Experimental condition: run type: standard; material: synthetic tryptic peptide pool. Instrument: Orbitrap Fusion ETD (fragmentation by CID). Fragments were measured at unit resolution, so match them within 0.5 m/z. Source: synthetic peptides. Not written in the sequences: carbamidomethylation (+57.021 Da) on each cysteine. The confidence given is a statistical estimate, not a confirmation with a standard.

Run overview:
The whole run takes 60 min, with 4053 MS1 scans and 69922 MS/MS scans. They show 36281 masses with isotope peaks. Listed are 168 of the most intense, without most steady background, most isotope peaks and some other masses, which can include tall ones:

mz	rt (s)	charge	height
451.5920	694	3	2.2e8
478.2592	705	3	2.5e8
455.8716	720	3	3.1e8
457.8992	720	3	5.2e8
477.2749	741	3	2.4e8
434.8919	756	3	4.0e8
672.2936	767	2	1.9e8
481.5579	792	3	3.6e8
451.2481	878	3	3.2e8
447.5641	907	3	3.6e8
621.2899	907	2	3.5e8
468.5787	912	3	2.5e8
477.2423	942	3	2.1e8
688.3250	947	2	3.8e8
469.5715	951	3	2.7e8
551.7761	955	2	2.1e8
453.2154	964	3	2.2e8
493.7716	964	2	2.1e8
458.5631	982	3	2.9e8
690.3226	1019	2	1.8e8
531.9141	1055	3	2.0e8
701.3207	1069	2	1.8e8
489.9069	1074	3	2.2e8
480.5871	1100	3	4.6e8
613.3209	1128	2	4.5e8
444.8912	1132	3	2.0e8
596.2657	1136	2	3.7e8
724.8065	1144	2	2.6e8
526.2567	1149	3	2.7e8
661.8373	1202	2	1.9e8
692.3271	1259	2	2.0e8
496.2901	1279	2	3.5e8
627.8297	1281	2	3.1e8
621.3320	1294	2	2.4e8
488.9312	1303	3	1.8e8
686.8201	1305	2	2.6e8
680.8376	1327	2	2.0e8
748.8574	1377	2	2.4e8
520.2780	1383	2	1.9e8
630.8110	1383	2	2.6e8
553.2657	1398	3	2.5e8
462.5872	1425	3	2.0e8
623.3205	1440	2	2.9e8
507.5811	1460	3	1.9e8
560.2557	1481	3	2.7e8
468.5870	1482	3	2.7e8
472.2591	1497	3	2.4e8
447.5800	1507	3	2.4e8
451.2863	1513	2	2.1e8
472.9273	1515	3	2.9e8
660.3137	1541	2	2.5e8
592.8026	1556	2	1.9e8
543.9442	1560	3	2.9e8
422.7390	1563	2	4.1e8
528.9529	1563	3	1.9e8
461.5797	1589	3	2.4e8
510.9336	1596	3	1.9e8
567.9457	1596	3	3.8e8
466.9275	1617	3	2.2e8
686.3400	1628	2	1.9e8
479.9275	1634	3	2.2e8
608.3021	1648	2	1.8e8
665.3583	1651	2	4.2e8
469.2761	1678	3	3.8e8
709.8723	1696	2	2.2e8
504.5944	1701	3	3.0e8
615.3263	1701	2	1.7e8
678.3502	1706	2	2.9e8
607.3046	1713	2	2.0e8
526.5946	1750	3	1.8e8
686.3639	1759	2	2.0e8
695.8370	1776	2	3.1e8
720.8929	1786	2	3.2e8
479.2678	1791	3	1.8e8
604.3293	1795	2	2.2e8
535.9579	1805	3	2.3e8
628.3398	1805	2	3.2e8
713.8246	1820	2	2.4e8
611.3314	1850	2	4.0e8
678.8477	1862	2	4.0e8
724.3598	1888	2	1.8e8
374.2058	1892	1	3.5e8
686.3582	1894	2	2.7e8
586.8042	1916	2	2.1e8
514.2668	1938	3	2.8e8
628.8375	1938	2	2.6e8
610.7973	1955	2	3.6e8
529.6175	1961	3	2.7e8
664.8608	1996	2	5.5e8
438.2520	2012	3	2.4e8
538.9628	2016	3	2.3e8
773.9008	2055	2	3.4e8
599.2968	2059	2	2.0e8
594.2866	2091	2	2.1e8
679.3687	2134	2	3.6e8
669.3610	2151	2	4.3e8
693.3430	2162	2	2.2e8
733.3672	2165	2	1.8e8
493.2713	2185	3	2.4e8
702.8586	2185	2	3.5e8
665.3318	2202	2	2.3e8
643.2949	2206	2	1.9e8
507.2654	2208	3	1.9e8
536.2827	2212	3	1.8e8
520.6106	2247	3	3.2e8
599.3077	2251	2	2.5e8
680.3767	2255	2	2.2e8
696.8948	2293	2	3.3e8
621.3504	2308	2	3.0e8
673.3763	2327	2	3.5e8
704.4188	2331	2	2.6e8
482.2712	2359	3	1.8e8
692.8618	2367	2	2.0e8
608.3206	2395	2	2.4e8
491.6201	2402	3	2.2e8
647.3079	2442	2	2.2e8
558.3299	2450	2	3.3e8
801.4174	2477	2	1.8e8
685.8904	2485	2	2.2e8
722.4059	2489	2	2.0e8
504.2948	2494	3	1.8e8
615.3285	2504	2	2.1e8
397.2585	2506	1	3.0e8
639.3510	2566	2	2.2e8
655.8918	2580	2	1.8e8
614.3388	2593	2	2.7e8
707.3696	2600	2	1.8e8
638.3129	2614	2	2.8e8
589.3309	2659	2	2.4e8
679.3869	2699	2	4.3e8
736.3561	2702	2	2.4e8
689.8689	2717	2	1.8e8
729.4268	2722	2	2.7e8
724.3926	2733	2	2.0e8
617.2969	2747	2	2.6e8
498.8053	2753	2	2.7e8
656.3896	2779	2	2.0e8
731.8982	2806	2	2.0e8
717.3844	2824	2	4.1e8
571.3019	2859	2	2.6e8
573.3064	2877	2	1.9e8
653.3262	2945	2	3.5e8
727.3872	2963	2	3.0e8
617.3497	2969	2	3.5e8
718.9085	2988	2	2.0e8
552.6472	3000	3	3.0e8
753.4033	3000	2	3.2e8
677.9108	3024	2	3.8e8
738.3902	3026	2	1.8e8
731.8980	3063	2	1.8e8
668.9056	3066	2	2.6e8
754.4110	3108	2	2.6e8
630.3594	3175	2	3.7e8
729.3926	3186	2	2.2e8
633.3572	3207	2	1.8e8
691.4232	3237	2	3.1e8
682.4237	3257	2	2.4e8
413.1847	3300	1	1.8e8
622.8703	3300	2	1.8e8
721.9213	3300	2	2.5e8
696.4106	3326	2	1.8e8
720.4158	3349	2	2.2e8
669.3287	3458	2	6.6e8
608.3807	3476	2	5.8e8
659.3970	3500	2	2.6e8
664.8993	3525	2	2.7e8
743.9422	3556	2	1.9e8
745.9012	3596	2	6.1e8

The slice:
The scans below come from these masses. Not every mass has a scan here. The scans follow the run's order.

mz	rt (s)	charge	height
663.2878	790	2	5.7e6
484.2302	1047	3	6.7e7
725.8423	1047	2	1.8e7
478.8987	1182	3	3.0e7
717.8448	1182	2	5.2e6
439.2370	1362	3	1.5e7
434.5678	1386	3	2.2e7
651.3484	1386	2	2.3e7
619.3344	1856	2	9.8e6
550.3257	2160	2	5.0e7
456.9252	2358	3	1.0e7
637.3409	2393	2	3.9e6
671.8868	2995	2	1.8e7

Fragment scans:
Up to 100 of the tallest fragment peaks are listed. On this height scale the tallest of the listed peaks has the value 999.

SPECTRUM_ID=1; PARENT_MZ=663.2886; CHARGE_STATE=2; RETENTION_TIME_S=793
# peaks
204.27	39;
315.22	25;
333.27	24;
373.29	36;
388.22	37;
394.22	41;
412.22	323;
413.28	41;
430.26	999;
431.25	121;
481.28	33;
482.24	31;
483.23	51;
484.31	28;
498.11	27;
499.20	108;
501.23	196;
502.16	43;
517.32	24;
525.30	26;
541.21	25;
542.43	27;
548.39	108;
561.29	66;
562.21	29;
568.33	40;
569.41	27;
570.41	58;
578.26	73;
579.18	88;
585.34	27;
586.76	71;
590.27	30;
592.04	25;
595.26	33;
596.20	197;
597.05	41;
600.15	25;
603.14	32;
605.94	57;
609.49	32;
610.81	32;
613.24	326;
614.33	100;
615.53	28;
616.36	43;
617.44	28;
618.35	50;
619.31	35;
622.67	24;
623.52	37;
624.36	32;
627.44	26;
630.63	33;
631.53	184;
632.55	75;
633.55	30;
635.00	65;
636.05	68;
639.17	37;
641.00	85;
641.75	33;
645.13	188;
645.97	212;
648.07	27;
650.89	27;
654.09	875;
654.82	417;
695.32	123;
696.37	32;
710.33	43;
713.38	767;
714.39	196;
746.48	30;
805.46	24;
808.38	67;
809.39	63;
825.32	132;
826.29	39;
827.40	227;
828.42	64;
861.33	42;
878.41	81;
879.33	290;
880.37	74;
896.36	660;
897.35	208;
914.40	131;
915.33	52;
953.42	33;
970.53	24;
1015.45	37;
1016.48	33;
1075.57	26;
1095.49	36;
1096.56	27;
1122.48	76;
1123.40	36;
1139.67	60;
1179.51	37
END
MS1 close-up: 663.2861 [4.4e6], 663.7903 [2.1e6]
Rank 1: unknown

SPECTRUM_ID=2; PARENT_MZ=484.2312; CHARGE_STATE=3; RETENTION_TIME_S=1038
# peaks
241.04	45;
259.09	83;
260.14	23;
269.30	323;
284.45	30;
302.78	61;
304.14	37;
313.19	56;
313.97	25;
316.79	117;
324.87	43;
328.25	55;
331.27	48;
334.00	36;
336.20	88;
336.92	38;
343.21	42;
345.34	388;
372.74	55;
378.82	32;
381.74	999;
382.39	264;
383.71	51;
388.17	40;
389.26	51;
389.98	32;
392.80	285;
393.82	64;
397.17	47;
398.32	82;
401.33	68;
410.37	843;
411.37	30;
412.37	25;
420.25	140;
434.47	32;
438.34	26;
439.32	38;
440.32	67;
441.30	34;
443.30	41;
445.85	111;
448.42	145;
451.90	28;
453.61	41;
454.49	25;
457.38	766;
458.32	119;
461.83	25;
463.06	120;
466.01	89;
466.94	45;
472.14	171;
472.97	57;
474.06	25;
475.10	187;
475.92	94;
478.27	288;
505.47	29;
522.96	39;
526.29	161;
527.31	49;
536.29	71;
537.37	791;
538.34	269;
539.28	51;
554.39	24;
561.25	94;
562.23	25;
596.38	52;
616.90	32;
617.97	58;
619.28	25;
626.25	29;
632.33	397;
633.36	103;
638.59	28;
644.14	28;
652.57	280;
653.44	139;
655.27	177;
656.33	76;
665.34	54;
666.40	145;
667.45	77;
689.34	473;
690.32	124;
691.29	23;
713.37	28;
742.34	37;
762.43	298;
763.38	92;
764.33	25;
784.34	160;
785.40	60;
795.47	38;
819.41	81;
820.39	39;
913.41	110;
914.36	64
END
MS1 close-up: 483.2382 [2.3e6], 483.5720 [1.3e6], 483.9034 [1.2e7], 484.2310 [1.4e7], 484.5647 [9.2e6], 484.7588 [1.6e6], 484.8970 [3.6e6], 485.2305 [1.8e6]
Rank 1: M[+15.9949]REAGAGPEEM[+15.9949]LK
Reliability: 0.99
Peak annotations:
m/z 304.14: b2
m/z 316.79: b6++
m/z 336.20: b7-H2O++
m/z 345.34: b7++
m/z 381.74: y6++
m/z 410.37: y7++
m/z 445.85: y8++
m/z 478.27: p-H2O+++
m/z 536.29: y4
m/z 561.25: b5
m/z 562.23: b5 isotope
m/z 632.33: b6
m/z 633.36: b6 isotope
m/z 652.57: y12++
m/z 665.34: y5
m/z 689.34: b7
m/z 690.32: b7 isotope
m/z 762.43: y6
m/z 763.38: y6 isotope
m/z 819.41: y7
m/z 820.39: y7 isotope

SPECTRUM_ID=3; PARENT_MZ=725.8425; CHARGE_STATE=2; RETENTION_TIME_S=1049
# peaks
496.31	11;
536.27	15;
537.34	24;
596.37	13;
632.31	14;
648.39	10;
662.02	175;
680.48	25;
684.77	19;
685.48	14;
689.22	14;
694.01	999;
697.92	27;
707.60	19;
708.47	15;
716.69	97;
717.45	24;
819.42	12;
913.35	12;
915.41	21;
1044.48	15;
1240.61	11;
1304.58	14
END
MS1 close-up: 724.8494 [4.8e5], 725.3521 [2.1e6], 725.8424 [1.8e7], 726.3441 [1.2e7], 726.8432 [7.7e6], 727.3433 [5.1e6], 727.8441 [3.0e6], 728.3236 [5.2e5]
Rank 1: M[+15.9949]REAGAGPEEM[+15.9949]LK
Reliability: 0.90
Peak annotations:
m/z 536.27: y4
m/z 632.31: b6
m/z 716.69: p-H2O++
m/z 915.41: b9
m/z 1044.48: b10
m/z 1304.58: b12

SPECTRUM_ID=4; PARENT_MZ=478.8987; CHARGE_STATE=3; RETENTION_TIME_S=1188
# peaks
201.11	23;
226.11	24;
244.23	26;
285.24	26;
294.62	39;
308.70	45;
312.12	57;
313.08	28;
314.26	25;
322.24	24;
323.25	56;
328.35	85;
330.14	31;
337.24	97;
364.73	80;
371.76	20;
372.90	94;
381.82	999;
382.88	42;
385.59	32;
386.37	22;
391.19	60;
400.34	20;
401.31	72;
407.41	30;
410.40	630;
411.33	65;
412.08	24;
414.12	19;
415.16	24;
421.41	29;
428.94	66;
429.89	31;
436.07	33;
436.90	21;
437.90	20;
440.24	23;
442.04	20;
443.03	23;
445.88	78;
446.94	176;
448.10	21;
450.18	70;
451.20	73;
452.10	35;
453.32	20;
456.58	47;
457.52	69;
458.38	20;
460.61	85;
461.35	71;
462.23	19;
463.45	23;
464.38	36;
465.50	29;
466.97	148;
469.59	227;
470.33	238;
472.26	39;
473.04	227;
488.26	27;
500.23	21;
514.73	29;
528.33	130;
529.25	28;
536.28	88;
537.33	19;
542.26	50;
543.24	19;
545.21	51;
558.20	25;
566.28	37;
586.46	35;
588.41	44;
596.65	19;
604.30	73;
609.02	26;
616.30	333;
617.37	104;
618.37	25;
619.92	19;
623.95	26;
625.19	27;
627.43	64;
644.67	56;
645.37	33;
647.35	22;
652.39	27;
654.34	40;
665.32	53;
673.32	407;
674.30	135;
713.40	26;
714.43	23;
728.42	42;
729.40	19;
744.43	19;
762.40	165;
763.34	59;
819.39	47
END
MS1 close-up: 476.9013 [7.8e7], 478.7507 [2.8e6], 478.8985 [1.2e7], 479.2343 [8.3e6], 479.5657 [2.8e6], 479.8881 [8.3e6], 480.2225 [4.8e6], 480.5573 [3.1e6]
Against scan 2, this peptide measures about 16.00 Da lighter. Recurring here: that scan's y4, y5, y6, y6++, y7 and y7++. Moved by the same mass, divided by the ion's charge: scan 2's b5 to 545.21, b6 to 616.30, b7 to 673.32, b7++ to 337.24.
Rank 1: MREAGAGPEEM[+15.9949]LK
Reliability: 0.99
Peak annotations:
m/z 328.35: b7-H2O++
m/z 337.24: b7++
m/z 372.90: y6-H2O++
m/z 381.82: y6++
m/z 410.40: y7++
m/z 470.33: b4-H2O
m/z 473.04: p-H2O+++
m/z 488.26: b4
m/z 528.33: b5-NH3
m/z 529.25: b5-NH3 isotope
m/z 536.28: y4
m/z 537.33: y4 isotope
m/z 545.21: b5
m/z 616.30: b6
m/z 617.37: b6 isotope
m/z 665.32: y5
m/z 673.32: b7
m/z 674.30: b7 isotope
m/z 762.40: y6
m/z 763.34: y6 isotope
m/z 819.39: y7

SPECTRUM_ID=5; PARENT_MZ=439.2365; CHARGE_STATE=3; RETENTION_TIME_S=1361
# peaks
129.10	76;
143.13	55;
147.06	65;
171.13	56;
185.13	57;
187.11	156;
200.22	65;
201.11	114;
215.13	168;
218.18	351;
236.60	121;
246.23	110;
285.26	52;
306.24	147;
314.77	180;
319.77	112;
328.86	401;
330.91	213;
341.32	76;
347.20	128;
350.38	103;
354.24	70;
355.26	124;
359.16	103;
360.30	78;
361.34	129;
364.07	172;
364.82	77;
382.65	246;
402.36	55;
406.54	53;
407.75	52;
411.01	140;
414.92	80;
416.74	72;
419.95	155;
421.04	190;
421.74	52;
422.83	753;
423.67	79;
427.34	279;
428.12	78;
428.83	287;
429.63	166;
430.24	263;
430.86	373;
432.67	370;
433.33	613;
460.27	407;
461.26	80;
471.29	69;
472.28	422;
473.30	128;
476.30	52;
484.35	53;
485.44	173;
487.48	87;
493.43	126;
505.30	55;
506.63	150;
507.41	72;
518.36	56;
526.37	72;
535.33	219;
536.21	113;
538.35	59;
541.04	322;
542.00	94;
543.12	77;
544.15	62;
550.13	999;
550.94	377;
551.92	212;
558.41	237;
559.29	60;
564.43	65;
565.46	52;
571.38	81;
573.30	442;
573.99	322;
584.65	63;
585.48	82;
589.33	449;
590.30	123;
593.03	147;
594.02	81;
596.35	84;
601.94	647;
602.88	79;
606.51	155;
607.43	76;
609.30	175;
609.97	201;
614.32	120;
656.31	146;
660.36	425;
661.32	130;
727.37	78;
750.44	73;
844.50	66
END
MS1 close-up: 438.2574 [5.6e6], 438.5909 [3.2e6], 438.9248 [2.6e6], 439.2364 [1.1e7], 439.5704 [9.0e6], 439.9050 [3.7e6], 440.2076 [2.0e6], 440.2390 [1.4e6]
Rank 1: LSRDPSAELEAK
Reliability: 0.99
Peak annotations:
m/z 129.10: y1-H2O
m/z 147.06: y1
m/z 201.11: b2
m/z 218.18: y2
m/z 236.60: b4++
m/z 319.77: b6-H2O++
m/z 328.86: b6++
m/z 330.91: y6++
m/z 347.20: y3
m/z 422.83: y8++
m/z 428.83: b8++
m/z 433.33: p-H2O+++
m/z 460.27: y4
m/z 461.26: y4 isotope
m/z 472.28: b4
m/z 473.30: b4 isotope
m/z 485.44: b9++
m/z 550.13: b10++
m/z 558.41: y10++
m/z 585.48: b11++
m/z 589.33: y5
m/z 590.30: y5 isotope
m/z 601.94: y11++
m/z 656.31: b6
m/z 660.36: y6
m/z 661.32: y6 isotope
m/z 727.37: b7
m/z 844.50: y8

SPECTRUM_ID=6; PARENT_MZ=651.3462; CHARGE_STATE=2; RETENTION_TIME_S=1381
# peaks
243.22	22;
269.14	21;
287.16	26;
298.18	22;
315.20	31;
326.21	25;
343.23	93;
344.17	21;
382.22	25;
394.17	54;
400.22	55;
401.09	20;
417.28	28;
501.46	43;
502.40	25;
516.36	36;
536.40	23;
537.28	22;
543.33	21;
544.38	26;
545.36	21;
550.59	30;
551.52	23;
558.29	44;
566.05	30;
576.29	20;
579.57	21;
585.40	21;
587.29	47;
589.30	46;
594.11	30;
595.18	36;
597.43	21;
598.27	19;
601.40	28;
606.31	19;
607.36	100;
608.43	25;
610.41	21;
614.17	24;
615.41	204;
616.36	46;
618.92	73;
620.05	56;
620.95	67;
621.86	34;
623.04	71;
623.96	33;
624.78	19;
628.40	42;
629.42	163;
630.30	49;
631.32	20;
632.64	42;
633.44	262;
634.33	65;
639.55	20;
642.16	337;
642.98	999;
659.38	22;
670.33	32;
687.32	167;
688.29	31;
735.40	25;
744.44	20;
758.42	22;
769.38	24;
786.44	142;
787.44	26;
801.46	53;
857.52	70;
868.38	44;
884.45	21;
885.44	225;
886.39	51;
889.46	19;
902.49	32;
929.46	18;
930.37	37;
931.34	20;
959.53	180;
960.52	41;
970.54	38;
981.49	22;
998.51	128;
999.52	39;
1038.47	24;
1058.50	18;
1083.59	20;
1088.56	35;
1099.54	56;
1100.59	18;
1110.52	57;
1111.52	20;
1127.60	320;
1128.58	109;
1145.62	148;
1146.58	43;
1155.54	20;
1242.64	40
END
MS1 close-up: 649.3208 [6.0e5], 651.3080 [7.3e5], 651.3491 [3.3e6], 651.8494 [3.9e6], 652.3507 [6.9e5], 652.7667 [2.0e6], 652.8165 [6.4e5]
Rank 1: RGEGTGEVVLER
Reliability: 0.99
Peak annotations:
m/z 287.16: y2-NH3
m/z 315.20: a3
m/z 326.21: b3-NH3
m/z 343.23: b3
m/z 382.22: b4-H2O
m/z 417.28: y3
m/z 516.36: y4
m/z 558.29: b6
m/z 597.43: y5-H2O
m/z 615.41: y5
m/z 616.36: y5 isotope
m/z 642.16: p-H2O++
m/z 659.38: a7
m/z 670.33: b7-NH3
m/z 687.32: b7
m/z 688.29: b7 isotope
m/z 744.44: y6
m/z 758.42: a8
m/z 769.38: b8-NH3
m/z 786.44: b8
m/z 787.44: b8 isotope
m/z 801.46: y7
m/z 857.52: a9
m/z 868.38: b9-NH3
m/z 885.44: b9
m/z 886.39: b9 isotope
m/z 902.49: y8
m/z 959.53: y9
m/z 960.52: y9 isotope
m/z 981.49: b10-NH3
m/z 998.51: b10
m/z 999.52: b10 isotope
m/z 1088.56: y10
m/z 1110.52: b11-NH3
m/z 1111.52: b11-NH3 isotope
m/z 1127.60: b11
m/z 1145.62: y11
m/z 1146.58: y11 isotope

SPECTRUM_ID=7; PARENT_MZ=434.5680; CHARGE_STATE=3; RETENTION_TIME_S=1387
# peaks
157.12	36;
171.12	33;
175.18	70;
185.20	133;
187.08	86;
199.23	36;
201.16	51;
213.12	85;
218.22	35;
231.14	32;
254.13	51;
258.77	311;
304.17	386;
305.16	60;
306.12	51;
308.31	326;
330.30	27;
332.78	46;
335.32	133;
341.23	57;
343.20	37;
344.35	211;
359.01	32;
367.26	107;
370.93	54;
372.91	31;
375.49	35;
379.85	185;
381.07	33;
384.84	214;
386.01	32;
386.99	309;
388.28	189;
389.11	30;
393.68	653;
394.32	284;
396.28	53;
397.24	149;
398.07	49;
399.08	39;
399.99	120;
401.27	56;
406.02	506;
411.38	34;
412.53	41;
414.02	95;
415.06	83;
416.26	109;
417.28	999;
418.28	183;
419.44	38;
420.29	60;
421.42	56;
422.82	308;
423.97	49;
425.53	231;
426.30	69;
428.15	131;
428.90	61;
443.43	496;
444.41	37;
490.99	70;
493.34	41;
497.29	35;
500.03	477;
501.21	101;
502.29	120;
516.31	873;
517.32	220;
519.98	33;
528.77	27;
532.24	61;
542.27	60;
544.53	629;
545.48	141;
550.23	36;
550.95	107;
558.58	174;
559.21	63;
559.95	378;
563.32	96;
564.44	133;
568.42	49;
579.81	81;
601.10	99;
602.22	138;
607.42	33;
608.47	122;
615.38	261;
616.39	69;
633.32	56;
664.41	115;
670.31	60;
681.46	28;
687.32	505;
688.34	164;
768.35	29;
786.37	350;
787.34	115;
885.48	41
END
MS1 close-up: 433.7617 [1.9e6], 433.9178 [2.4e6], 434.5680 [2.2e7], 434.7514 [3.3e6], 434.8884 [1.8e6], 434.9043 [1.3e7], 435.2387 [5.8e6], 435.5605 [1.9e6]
The same neutral mass as scan 6, at another charge and at about the same time. The peaks in common include that scan's b3, b7, b8, b9, y3, y4 and y5.
Rank 1: RGEGTGEVVLER
Reliability: 0.99
Peak annotations:
m/z 157.12: y1-H2O
m/z 175.18: y1
m/z 258.77: y4++
m/z 304.17: y2
m/z 308.31: y5++
m/z 335.32: b7-H2O++
m/z 343.20: b3
m/z 344.35: b7++
m/z 384.84: b8-H2O++
m/z 393.68: b8++
m/z 401.27: y7++
m/z 417.28: y3
m/z 418.28: y3 isotope
m/z 443.43: b9++
m/z 500.03: b10++
m/z 516.31: y4
m/z 517.32: y4 isotope
m/z 564.44: b11++ or y11-H2O++
m/z 615.38: y5
m/z 616.39: y5 isotope
m/z 687.32: b7
m/z 688.34: b7 isotope
m/z 768.35: b8-H2O
m/z 786.37: b8
m/z 787.34: b8 isotope
m/z 885.48: b9

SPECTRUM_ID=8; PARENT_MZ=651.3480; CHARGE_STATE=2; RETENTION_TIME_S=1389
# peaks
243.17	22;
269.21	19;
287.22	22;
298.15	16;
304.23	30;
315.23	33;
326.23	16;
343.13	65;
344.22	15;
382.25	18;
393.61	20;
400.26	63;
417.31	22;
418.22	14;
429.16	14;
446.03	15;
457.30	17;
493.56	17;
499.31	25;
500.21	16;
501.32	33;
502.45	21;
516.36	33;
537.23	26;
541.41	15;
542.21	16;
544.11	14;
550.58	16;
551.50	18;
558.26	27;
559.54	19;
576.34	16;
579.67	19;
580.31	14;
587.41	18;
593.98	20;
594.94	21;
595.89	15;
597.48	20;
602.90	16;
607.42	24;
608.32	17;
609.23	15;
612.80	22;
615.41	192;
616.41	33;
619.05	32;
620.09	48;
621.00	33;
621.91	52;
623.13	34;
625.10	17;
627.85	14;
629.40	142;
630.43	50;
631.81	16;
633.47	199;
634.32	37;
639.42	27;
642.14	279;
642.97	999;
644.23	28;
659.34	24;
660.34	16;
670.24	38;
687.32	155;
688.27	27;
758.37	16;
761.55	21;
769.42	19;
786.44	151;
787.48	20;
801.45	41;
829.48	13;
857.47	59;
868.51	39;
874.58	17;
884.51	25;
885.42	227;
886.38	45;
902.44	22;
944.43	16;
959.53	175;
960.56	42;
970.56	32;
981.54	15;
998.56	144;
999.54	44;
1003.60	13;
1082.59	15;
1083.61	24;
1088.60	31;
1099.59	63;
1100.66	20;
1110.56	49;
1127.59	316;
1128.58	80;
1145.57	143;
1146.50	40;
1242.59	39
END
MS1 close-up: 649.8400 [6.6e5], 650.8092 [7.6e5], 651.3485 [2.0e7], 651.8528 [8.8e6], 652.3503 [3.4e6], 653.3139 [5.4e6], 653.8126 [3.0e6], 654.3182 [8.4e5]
The same neutral mass as scan 7, at another charge and at about the same time. Recurring here: that scan's b3, b7, b8, b9, y2, y3, y4 and y5.
Rank 1: RGEGTGEVVLER
Reliability: 0.99
Peak annotations:
m/z 287.22: y2-NH3
m/z 304.23: y2
m/z 315.23: a3
m/z 343.13: b3
m/z 417.31: y3
m/z 499.31: y4-NH3
m/z 501.32: b5
m/z 516.36: y4
m/z 558.26: b6
m/z 597.48: y5-H2O
m/z 615.41: y5
m/z 616.41: y5 isotope
m/z 642.14: p-H2O++
m/z 659.34: a7
m/z 670.24: b7-NH3
m/z 687.32: b7
m/z 688.27: b7 isotope
m/z 786.44: b8
m/z 787.48: b8 isotope
m/z 801.45: y7
m/z 857.47: a9
m/z 868.51: b9-NH3
m/z 884.51: y8-H2O
m/z 885.42: b9
m/z 886.38: b9 isotope
m/z 902.44: y8
m/z 959.53: y9
m/z 960.56: y9 isotope
m/z 970.56: a10
m/z 998.56: b10
m/z 999.54: b10 isotope
m/z 1088.60: y10
m/z 1099.59: a11
m/z 1110.56: b11-NH3
m/z 1127.59: b11
m/z 1145.57: y11
m/z 1146.50: y11 isotope

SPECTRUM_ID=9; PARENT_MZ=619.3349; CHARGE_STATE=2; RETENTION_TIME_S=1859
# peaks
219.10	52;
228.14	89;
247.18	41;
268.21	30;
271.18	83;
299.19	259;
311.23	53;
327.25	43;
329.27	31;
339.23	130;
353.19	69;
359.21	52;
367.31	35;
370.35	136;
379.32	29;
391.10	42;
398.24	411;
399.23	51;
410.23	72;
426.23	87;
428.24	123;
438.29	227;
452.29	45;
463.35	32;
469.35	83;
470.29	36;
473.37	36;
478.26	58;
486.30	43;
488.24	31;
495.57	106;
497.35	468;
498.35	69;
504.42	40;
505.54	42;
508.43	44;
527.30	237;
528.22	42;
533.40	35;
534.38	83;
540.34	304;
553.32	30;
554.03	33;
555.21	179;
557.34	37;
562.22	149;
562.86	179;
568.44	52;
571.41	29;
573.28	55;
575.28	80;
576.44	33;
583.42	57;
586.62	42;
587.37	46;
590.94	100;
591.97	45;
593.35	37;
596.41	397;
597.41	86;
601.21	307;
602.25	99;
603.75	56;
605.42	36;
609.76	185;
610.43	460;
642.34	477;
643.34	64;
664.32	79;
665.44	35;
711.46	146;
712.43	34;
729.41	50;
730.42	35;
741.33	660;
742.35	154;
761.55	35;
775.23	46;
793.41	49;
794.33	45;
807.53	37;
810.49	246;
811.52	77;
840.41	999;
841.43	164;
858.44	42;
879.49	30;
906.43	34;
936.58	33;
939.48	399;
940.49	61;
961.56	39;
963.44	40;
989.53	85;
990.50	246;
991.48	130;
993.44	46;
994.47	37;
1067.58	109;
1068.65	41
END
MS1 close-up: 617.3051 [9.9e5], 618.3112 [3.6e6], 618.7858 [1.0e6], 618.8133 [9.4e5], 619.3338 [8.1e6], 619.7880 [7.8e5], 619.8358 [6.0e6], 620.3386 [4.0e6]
Rank 1: AVGAVVVDPASD[-18.0106]R
Reliability: 0.55
Other possibilities: AVGAVVVDPAS[-18.0106]DR - 0.35
Peak annotations for the leading candidate:
m/z 228.14: b3
m/z 271.18: a4
m/z 299.19: b4
m/z 359.21: y3
m/z 370.35: a5
m/z 398.24: b5
m/z 399.23: b5 isotope
m/z 469.35: a6
m/z 497.35: b6
m/z 498.35: b6 isotope
m/z 527.30: y5
m/z 528.22: y5 isotope
m/z 534.38: y11++
m/z 568.44: a7
m/z 596.41: b7
m/z 597.41: b7 isotope
m/z 610.43: p-H2O++
m/z 642.34: y6
m/z 643.34: y6 isotope
m/z 711.46: b8
m/z 712.43: b8 isotope
m/z 741.33: y7
m/z 742.35: y7 isotope
m/z 840.41: y8
m/z 841.43: y8 isotope
m/z 879.49: b10
m/z 939.48: y9
m/z 940.49: y9 isotope
m/z 1067.58: y11
m/z 1068.65: y11 isotope

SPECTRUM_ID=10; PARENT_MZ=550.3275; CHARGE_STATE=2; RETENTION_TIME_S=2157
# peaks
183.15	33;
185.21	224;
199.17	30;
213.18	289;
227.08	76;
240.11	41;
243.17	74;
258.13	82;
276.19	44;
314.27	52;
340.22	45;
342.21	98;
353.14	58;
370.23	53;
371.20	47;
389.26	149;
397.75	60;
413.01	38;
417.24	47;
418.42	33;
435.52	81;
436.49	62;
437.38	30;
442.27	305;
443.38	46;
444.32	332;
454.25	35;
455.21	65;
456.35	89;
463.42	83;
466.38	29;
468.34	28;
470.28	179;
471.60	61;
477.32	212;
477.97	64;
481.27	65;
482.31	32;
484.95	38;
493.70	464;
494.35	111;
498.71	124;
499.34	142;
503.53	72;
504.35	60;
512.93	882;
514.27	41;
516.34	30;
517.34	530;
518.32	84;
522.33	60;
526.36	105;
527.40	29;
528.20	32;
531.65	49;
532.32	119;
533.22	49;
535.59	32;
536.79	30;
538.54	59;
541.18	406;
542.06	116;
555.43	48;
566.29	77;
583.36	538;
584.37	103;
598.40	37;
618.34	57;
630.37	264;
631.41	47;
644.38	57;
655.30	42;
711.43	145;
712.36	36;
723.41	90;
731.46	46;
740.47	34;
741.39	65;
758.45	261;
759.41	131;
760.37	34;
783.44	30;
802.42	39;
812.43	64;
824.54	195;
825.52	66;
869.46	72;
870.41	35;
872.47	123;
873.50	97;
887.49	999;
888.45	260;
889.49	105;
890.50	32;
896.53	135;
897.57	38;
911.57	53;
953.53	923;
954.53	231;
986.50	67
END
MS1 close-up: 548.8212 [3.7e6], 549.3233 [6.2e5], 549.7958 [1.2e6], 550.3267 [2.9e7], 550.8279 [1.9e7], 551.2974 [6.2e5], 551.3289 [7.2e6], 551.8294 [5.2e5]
Rank 1: LVEQLKLEAG
Reliability: 0.99
Peak annotations:
m/z 185.21: a2
m/z 213.18: b2
m/z 258.13: y3-H2O
m/z 276.19: y3
m/z 314.27: a3
m/z 342.21: b3
m/z 389.26: y4
m/z 442.27: a4
m/z 444.32: y8++
m/z 470.28: b4
m/z 477.32: b8++
m/z 493.70: y9++
m/z 499.34: y5-H2O
m/z 512.93: b9++
m/z 517.34: y5
m/z 518.32: y5 isotope
m/z 541.18: p-H2O++
m/z 566.29: b5-NH3
m/z 583.36: b5
m/z 584.37: b5 isotope
m/z 630.37: y6
m/z 631.41: y6 isotope
m/z 711.43: b6
m/z 712.36: b6 isotope
m/z 740.47: y7-H2O
m/z 741.39: y7-NH3
m/z 758.45: y7
m/z 759.41: y7 isotope
m/z 824.54: b7
m/z 825.52: b7 isotope
m/z 869.46: y8-H2O
m/z 887.49: y8
m/z 888.45: y8 isotope
m/z 953.53: b8
m/z 954.53: b8 isotope
m/z 986.50: y9

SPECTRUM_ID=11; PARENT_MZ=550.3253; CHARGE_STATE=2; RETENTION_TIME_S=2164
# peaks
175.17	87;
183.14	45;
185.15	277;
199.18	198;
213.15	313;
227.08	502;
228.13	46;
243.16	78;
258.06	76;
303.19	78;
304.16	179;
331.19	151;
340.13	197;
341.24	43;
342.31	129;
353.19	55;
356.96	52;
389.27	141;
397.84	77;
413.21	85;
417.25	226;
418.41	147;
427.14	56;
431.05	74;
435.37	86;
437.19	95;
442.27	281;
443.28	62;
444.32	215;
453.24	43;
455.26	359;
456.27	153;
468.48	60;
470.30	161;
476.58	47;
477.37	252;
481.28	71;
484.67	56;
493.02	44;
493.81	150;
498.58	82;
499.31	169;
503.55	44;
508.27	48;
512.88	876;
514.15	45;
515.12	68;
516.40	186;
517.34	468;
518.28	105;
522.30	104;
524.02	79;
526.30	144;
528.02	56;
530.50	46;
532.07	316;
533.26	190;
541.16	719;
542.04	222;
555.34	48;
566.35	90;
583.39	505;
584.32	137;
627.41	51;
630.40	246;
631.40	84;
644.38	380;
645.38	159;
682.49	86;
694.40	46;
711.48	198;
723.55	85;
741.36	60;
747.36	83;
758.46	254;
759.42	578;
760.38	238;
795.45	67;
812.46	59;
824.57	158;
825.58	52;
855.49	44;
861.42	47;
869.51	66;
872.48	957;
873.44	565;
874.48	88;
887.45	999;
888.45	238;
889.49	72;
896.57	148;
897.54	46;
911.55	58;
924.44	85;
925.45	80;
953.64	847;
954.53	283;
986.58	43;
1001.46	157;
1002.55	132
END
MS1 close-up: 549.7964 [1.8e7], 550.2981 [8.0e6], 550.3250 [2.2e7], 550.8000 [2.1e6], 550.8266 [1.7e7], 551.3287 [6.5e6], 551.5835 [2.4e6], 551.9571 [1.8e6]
The same precursor as scan 10 and at about the same time. The peaks in common include that scan's y4, y5, y6, y7, y8, y8++, y9 and y9++.
Rank 1: LVEQLKLEAG
Reliability: 0.99
Peak annotations:
m/z 185.15: a2
m/z 213.15: b2
m/z 258.06: y3-H2O
m/z 342.31: b3
m/z 389.27: y4
m/z 442.27: a4
m/z 444.32: y8++
m/z 453.24: b4-NH3
m/z 470.30: b4
m/z 493.81: y9++
m/z 499.31: y5-H2O
m/z 512.88: b9++
m/z 517.34: y5
m/z 518.28: y5 isotope
m/z 541.16: p-H2O++
m/z 555.34: a5
m/z 566.35: b5-NH3
m/z 583.39: b5
m/z 584.32: b5 isotope
m/z 630.40: y6
m/z 631.40: y6 isotope
m/z 694.40: b6-NH3
m/z 711.48: b6
m/z 741.36: y7-NH3
m/z 758.46: y7
m/z 824.57: b7
m/z 825.58: b7 isotope
m/z 869.51: y8-H2O
m/z 887.45: y8
m/z 888.45: y8 isotope
m/z 953.64: b8
m/z 954.53: b8 isotope
m/z 986.58: y9

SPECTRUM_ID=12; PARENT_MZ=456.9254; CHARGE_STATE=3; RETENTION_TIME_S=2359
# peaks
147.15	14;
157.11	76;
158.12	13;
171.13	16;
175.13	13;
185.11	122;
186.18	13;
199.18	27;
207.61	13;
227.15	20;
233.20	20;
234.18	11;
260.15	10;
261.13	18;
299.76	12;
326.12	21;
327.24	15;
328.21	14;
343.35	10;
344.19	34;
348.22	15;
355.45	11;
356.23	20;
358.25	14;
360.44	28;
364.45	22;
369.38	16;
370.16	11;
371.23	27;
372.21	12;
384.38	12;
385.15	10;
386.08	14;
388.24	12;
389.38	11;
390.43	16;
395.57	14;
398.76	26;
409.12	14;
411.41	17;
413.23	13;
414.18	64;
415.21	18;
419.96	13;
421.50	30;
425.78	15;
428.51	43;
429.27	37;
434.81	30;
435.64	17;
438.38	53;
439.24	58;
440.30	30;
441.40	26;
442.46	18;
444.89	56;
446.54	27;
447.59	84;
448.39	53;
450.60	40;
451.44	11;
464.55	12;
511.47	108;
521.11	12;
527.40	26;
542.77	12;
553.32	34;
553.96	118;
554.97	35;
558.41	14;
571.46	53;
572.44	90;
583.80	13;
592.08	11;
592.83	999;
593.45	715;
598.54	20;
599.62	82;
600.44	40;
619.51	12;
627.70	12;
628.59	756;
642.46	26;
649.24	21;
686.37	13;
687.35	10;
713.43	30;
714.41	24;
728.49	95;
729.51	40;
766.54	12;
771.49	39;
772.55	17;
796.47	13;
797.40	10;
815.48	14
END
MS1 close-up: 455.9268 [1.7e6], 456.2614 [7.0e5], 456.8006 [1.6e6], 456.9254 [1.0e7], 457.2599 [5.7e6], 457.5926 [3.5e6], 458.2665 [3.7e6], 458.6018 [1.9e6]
Rank 1: LAYLHEDIPGLK
Reliability: 0.99
Peak annotations:
m/z 157.11: a2
m/z 185.11: b2
m/z 414.18: y4
m/z 415.21: y4 isotope
m/z 511.47: y9++
m/z 527.40: y5
m/z 592.83: y10++
m/z 628.59: y11++
m/z 642.46: y6
m/z 771.49: y7
m/z 772.55: y7 isotope

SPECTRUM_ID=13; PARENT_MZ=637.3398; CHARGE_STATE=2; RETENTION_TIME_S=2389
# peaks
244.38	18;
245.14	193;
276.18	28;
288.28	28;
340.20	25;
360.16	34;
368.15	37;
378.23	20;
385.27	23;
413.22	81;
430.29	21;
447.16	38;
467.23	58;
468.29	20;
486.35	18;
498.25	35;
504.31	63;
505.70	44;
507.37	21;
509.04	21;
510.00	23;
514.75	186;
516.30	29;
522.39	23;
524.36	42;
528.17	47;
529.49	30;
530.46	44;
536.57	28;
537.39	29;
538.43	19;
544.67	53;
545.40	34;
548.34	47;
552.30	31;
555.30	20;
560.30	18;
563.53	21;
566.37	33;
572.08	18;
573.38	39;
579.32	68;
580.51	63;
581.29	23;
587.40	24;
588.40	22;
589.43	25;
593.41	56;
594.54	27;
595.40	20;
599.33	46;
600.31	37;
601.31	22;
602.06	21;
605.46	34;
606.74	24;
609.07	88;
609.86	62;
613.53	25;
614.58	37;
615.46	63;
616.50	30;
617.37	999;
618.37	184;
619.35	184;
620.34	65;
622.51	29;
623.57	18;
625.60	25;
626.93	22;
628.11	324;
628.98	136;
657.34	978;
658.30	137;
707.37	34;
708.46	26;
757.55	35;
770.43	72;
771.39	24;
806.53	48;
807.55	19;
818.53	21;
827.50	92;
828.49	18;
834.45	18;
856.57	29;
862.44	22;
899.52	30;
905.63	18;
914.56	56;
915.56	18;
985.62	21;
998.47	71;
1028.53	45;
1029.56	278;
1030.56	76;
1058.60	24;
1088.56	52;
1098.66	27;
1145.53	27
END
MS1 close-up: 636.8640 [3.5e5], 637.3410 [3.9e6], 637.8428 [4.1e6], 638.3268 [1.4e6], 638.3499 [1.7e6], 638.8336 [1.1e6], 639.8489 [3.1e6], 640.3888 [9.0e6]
Rank 1: FKEVIPISDPE
Reliability: 0.99
Peak annotations:
m/z 245.14: y2
m/z 276.18: b2
m/z 360.16: y3
m/z 447.16: y4
m/z 504.31: b4
m/z 599.33: b5-H2O
m/z 617.37: b5
m/z 618.37: b5 isotope
m/z 628.11: p-H2O++
m/z 657.34: y6
m/z 658.30: y6 isotope
m/z 770.43: y7
m/z 771.39: y7 isotope
m/z 827.50: b7
m/z 828.49: b7 isotope
m/z 914.56: b8
m/z 915.56: b8 isotope
m/z 998.47: y9
m/z 1029.56: b9
m/z 1030.56: b9 isotope

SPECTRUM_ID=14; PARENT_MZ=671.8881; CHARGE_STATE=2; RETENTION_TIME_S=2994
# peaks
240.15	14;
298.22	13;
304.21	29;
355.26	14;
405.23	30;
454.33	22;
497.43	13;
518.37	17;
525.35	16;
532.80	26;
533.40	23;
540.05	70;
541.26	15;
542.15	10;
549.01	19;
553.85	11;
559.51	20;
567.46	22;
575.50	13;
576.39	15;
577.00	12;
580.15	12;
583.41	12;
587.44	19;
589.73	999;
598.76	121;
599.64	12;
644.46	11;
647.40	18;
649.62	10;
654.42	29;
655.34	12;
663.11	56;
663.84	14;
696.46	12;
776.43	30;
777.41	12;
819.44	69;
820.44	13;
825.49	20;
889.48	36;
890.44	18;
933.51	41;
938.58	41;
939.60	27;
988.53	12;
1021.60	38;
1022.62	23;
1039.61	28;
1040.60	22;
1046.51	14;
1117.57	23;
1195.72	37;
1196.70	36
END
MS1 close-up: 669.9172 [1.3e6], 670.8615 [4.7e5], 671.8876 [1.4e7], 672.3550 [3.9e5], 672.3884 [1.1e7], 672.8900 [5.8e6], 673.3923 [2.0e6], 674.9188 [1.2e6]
Rank 1: IAVAVLEEITRE
Reliability: 0.99
Peak annotations:
m/z 304.21: y2
m/z 405.23: y3
m/z 454.33: b5
m/z 567.46: b6
m/z 598.76: b11++
m/z 647.40: y5
m/z 663.11: p-H2O++
m/z 696.46: b7
m/z 776.43: y6
m/z 777.41: y6 isotope
m/z 825.49: b8
m/z 889.48: y7
m/z 890.44: y7 isotope
m/z 938.58: b9
m/z 939.60: b9 isotope
m/z 1021.60: b10-H2O
m/z 1039.61: b10
m/z 1040.60: b10 isotope
m/z 1195.72: b11

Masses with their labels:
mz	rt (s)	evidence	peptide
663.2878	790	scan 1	unlabelled
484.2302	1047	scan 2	M[+15.9949]REAGAGPEEM[+15.9949]LK
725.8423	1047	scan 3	M[+15.9949]REAGAGPEEM[+15.9949]LK
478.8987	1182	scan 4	MREAGAGPEEM[+15.9949]LK
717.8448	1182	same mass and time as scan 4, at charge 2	MREAGAGPEEM[+15.9949]LK
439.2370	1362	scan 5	LSRDPSAELEAK
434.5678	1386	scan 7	RGEGTGEVVLER
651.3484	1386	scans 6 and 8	RGEGTGEVVLER
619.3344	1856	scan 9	AVGAVVVDPASD[-18.0106]R (site uncertain)
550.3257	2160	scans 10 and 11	LVEQLKLEAG
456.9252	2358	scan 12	LAYLHEDIPGLK
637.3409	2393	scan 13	FKEVIPISDPE
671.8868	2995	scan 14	IAVAVLEEITRE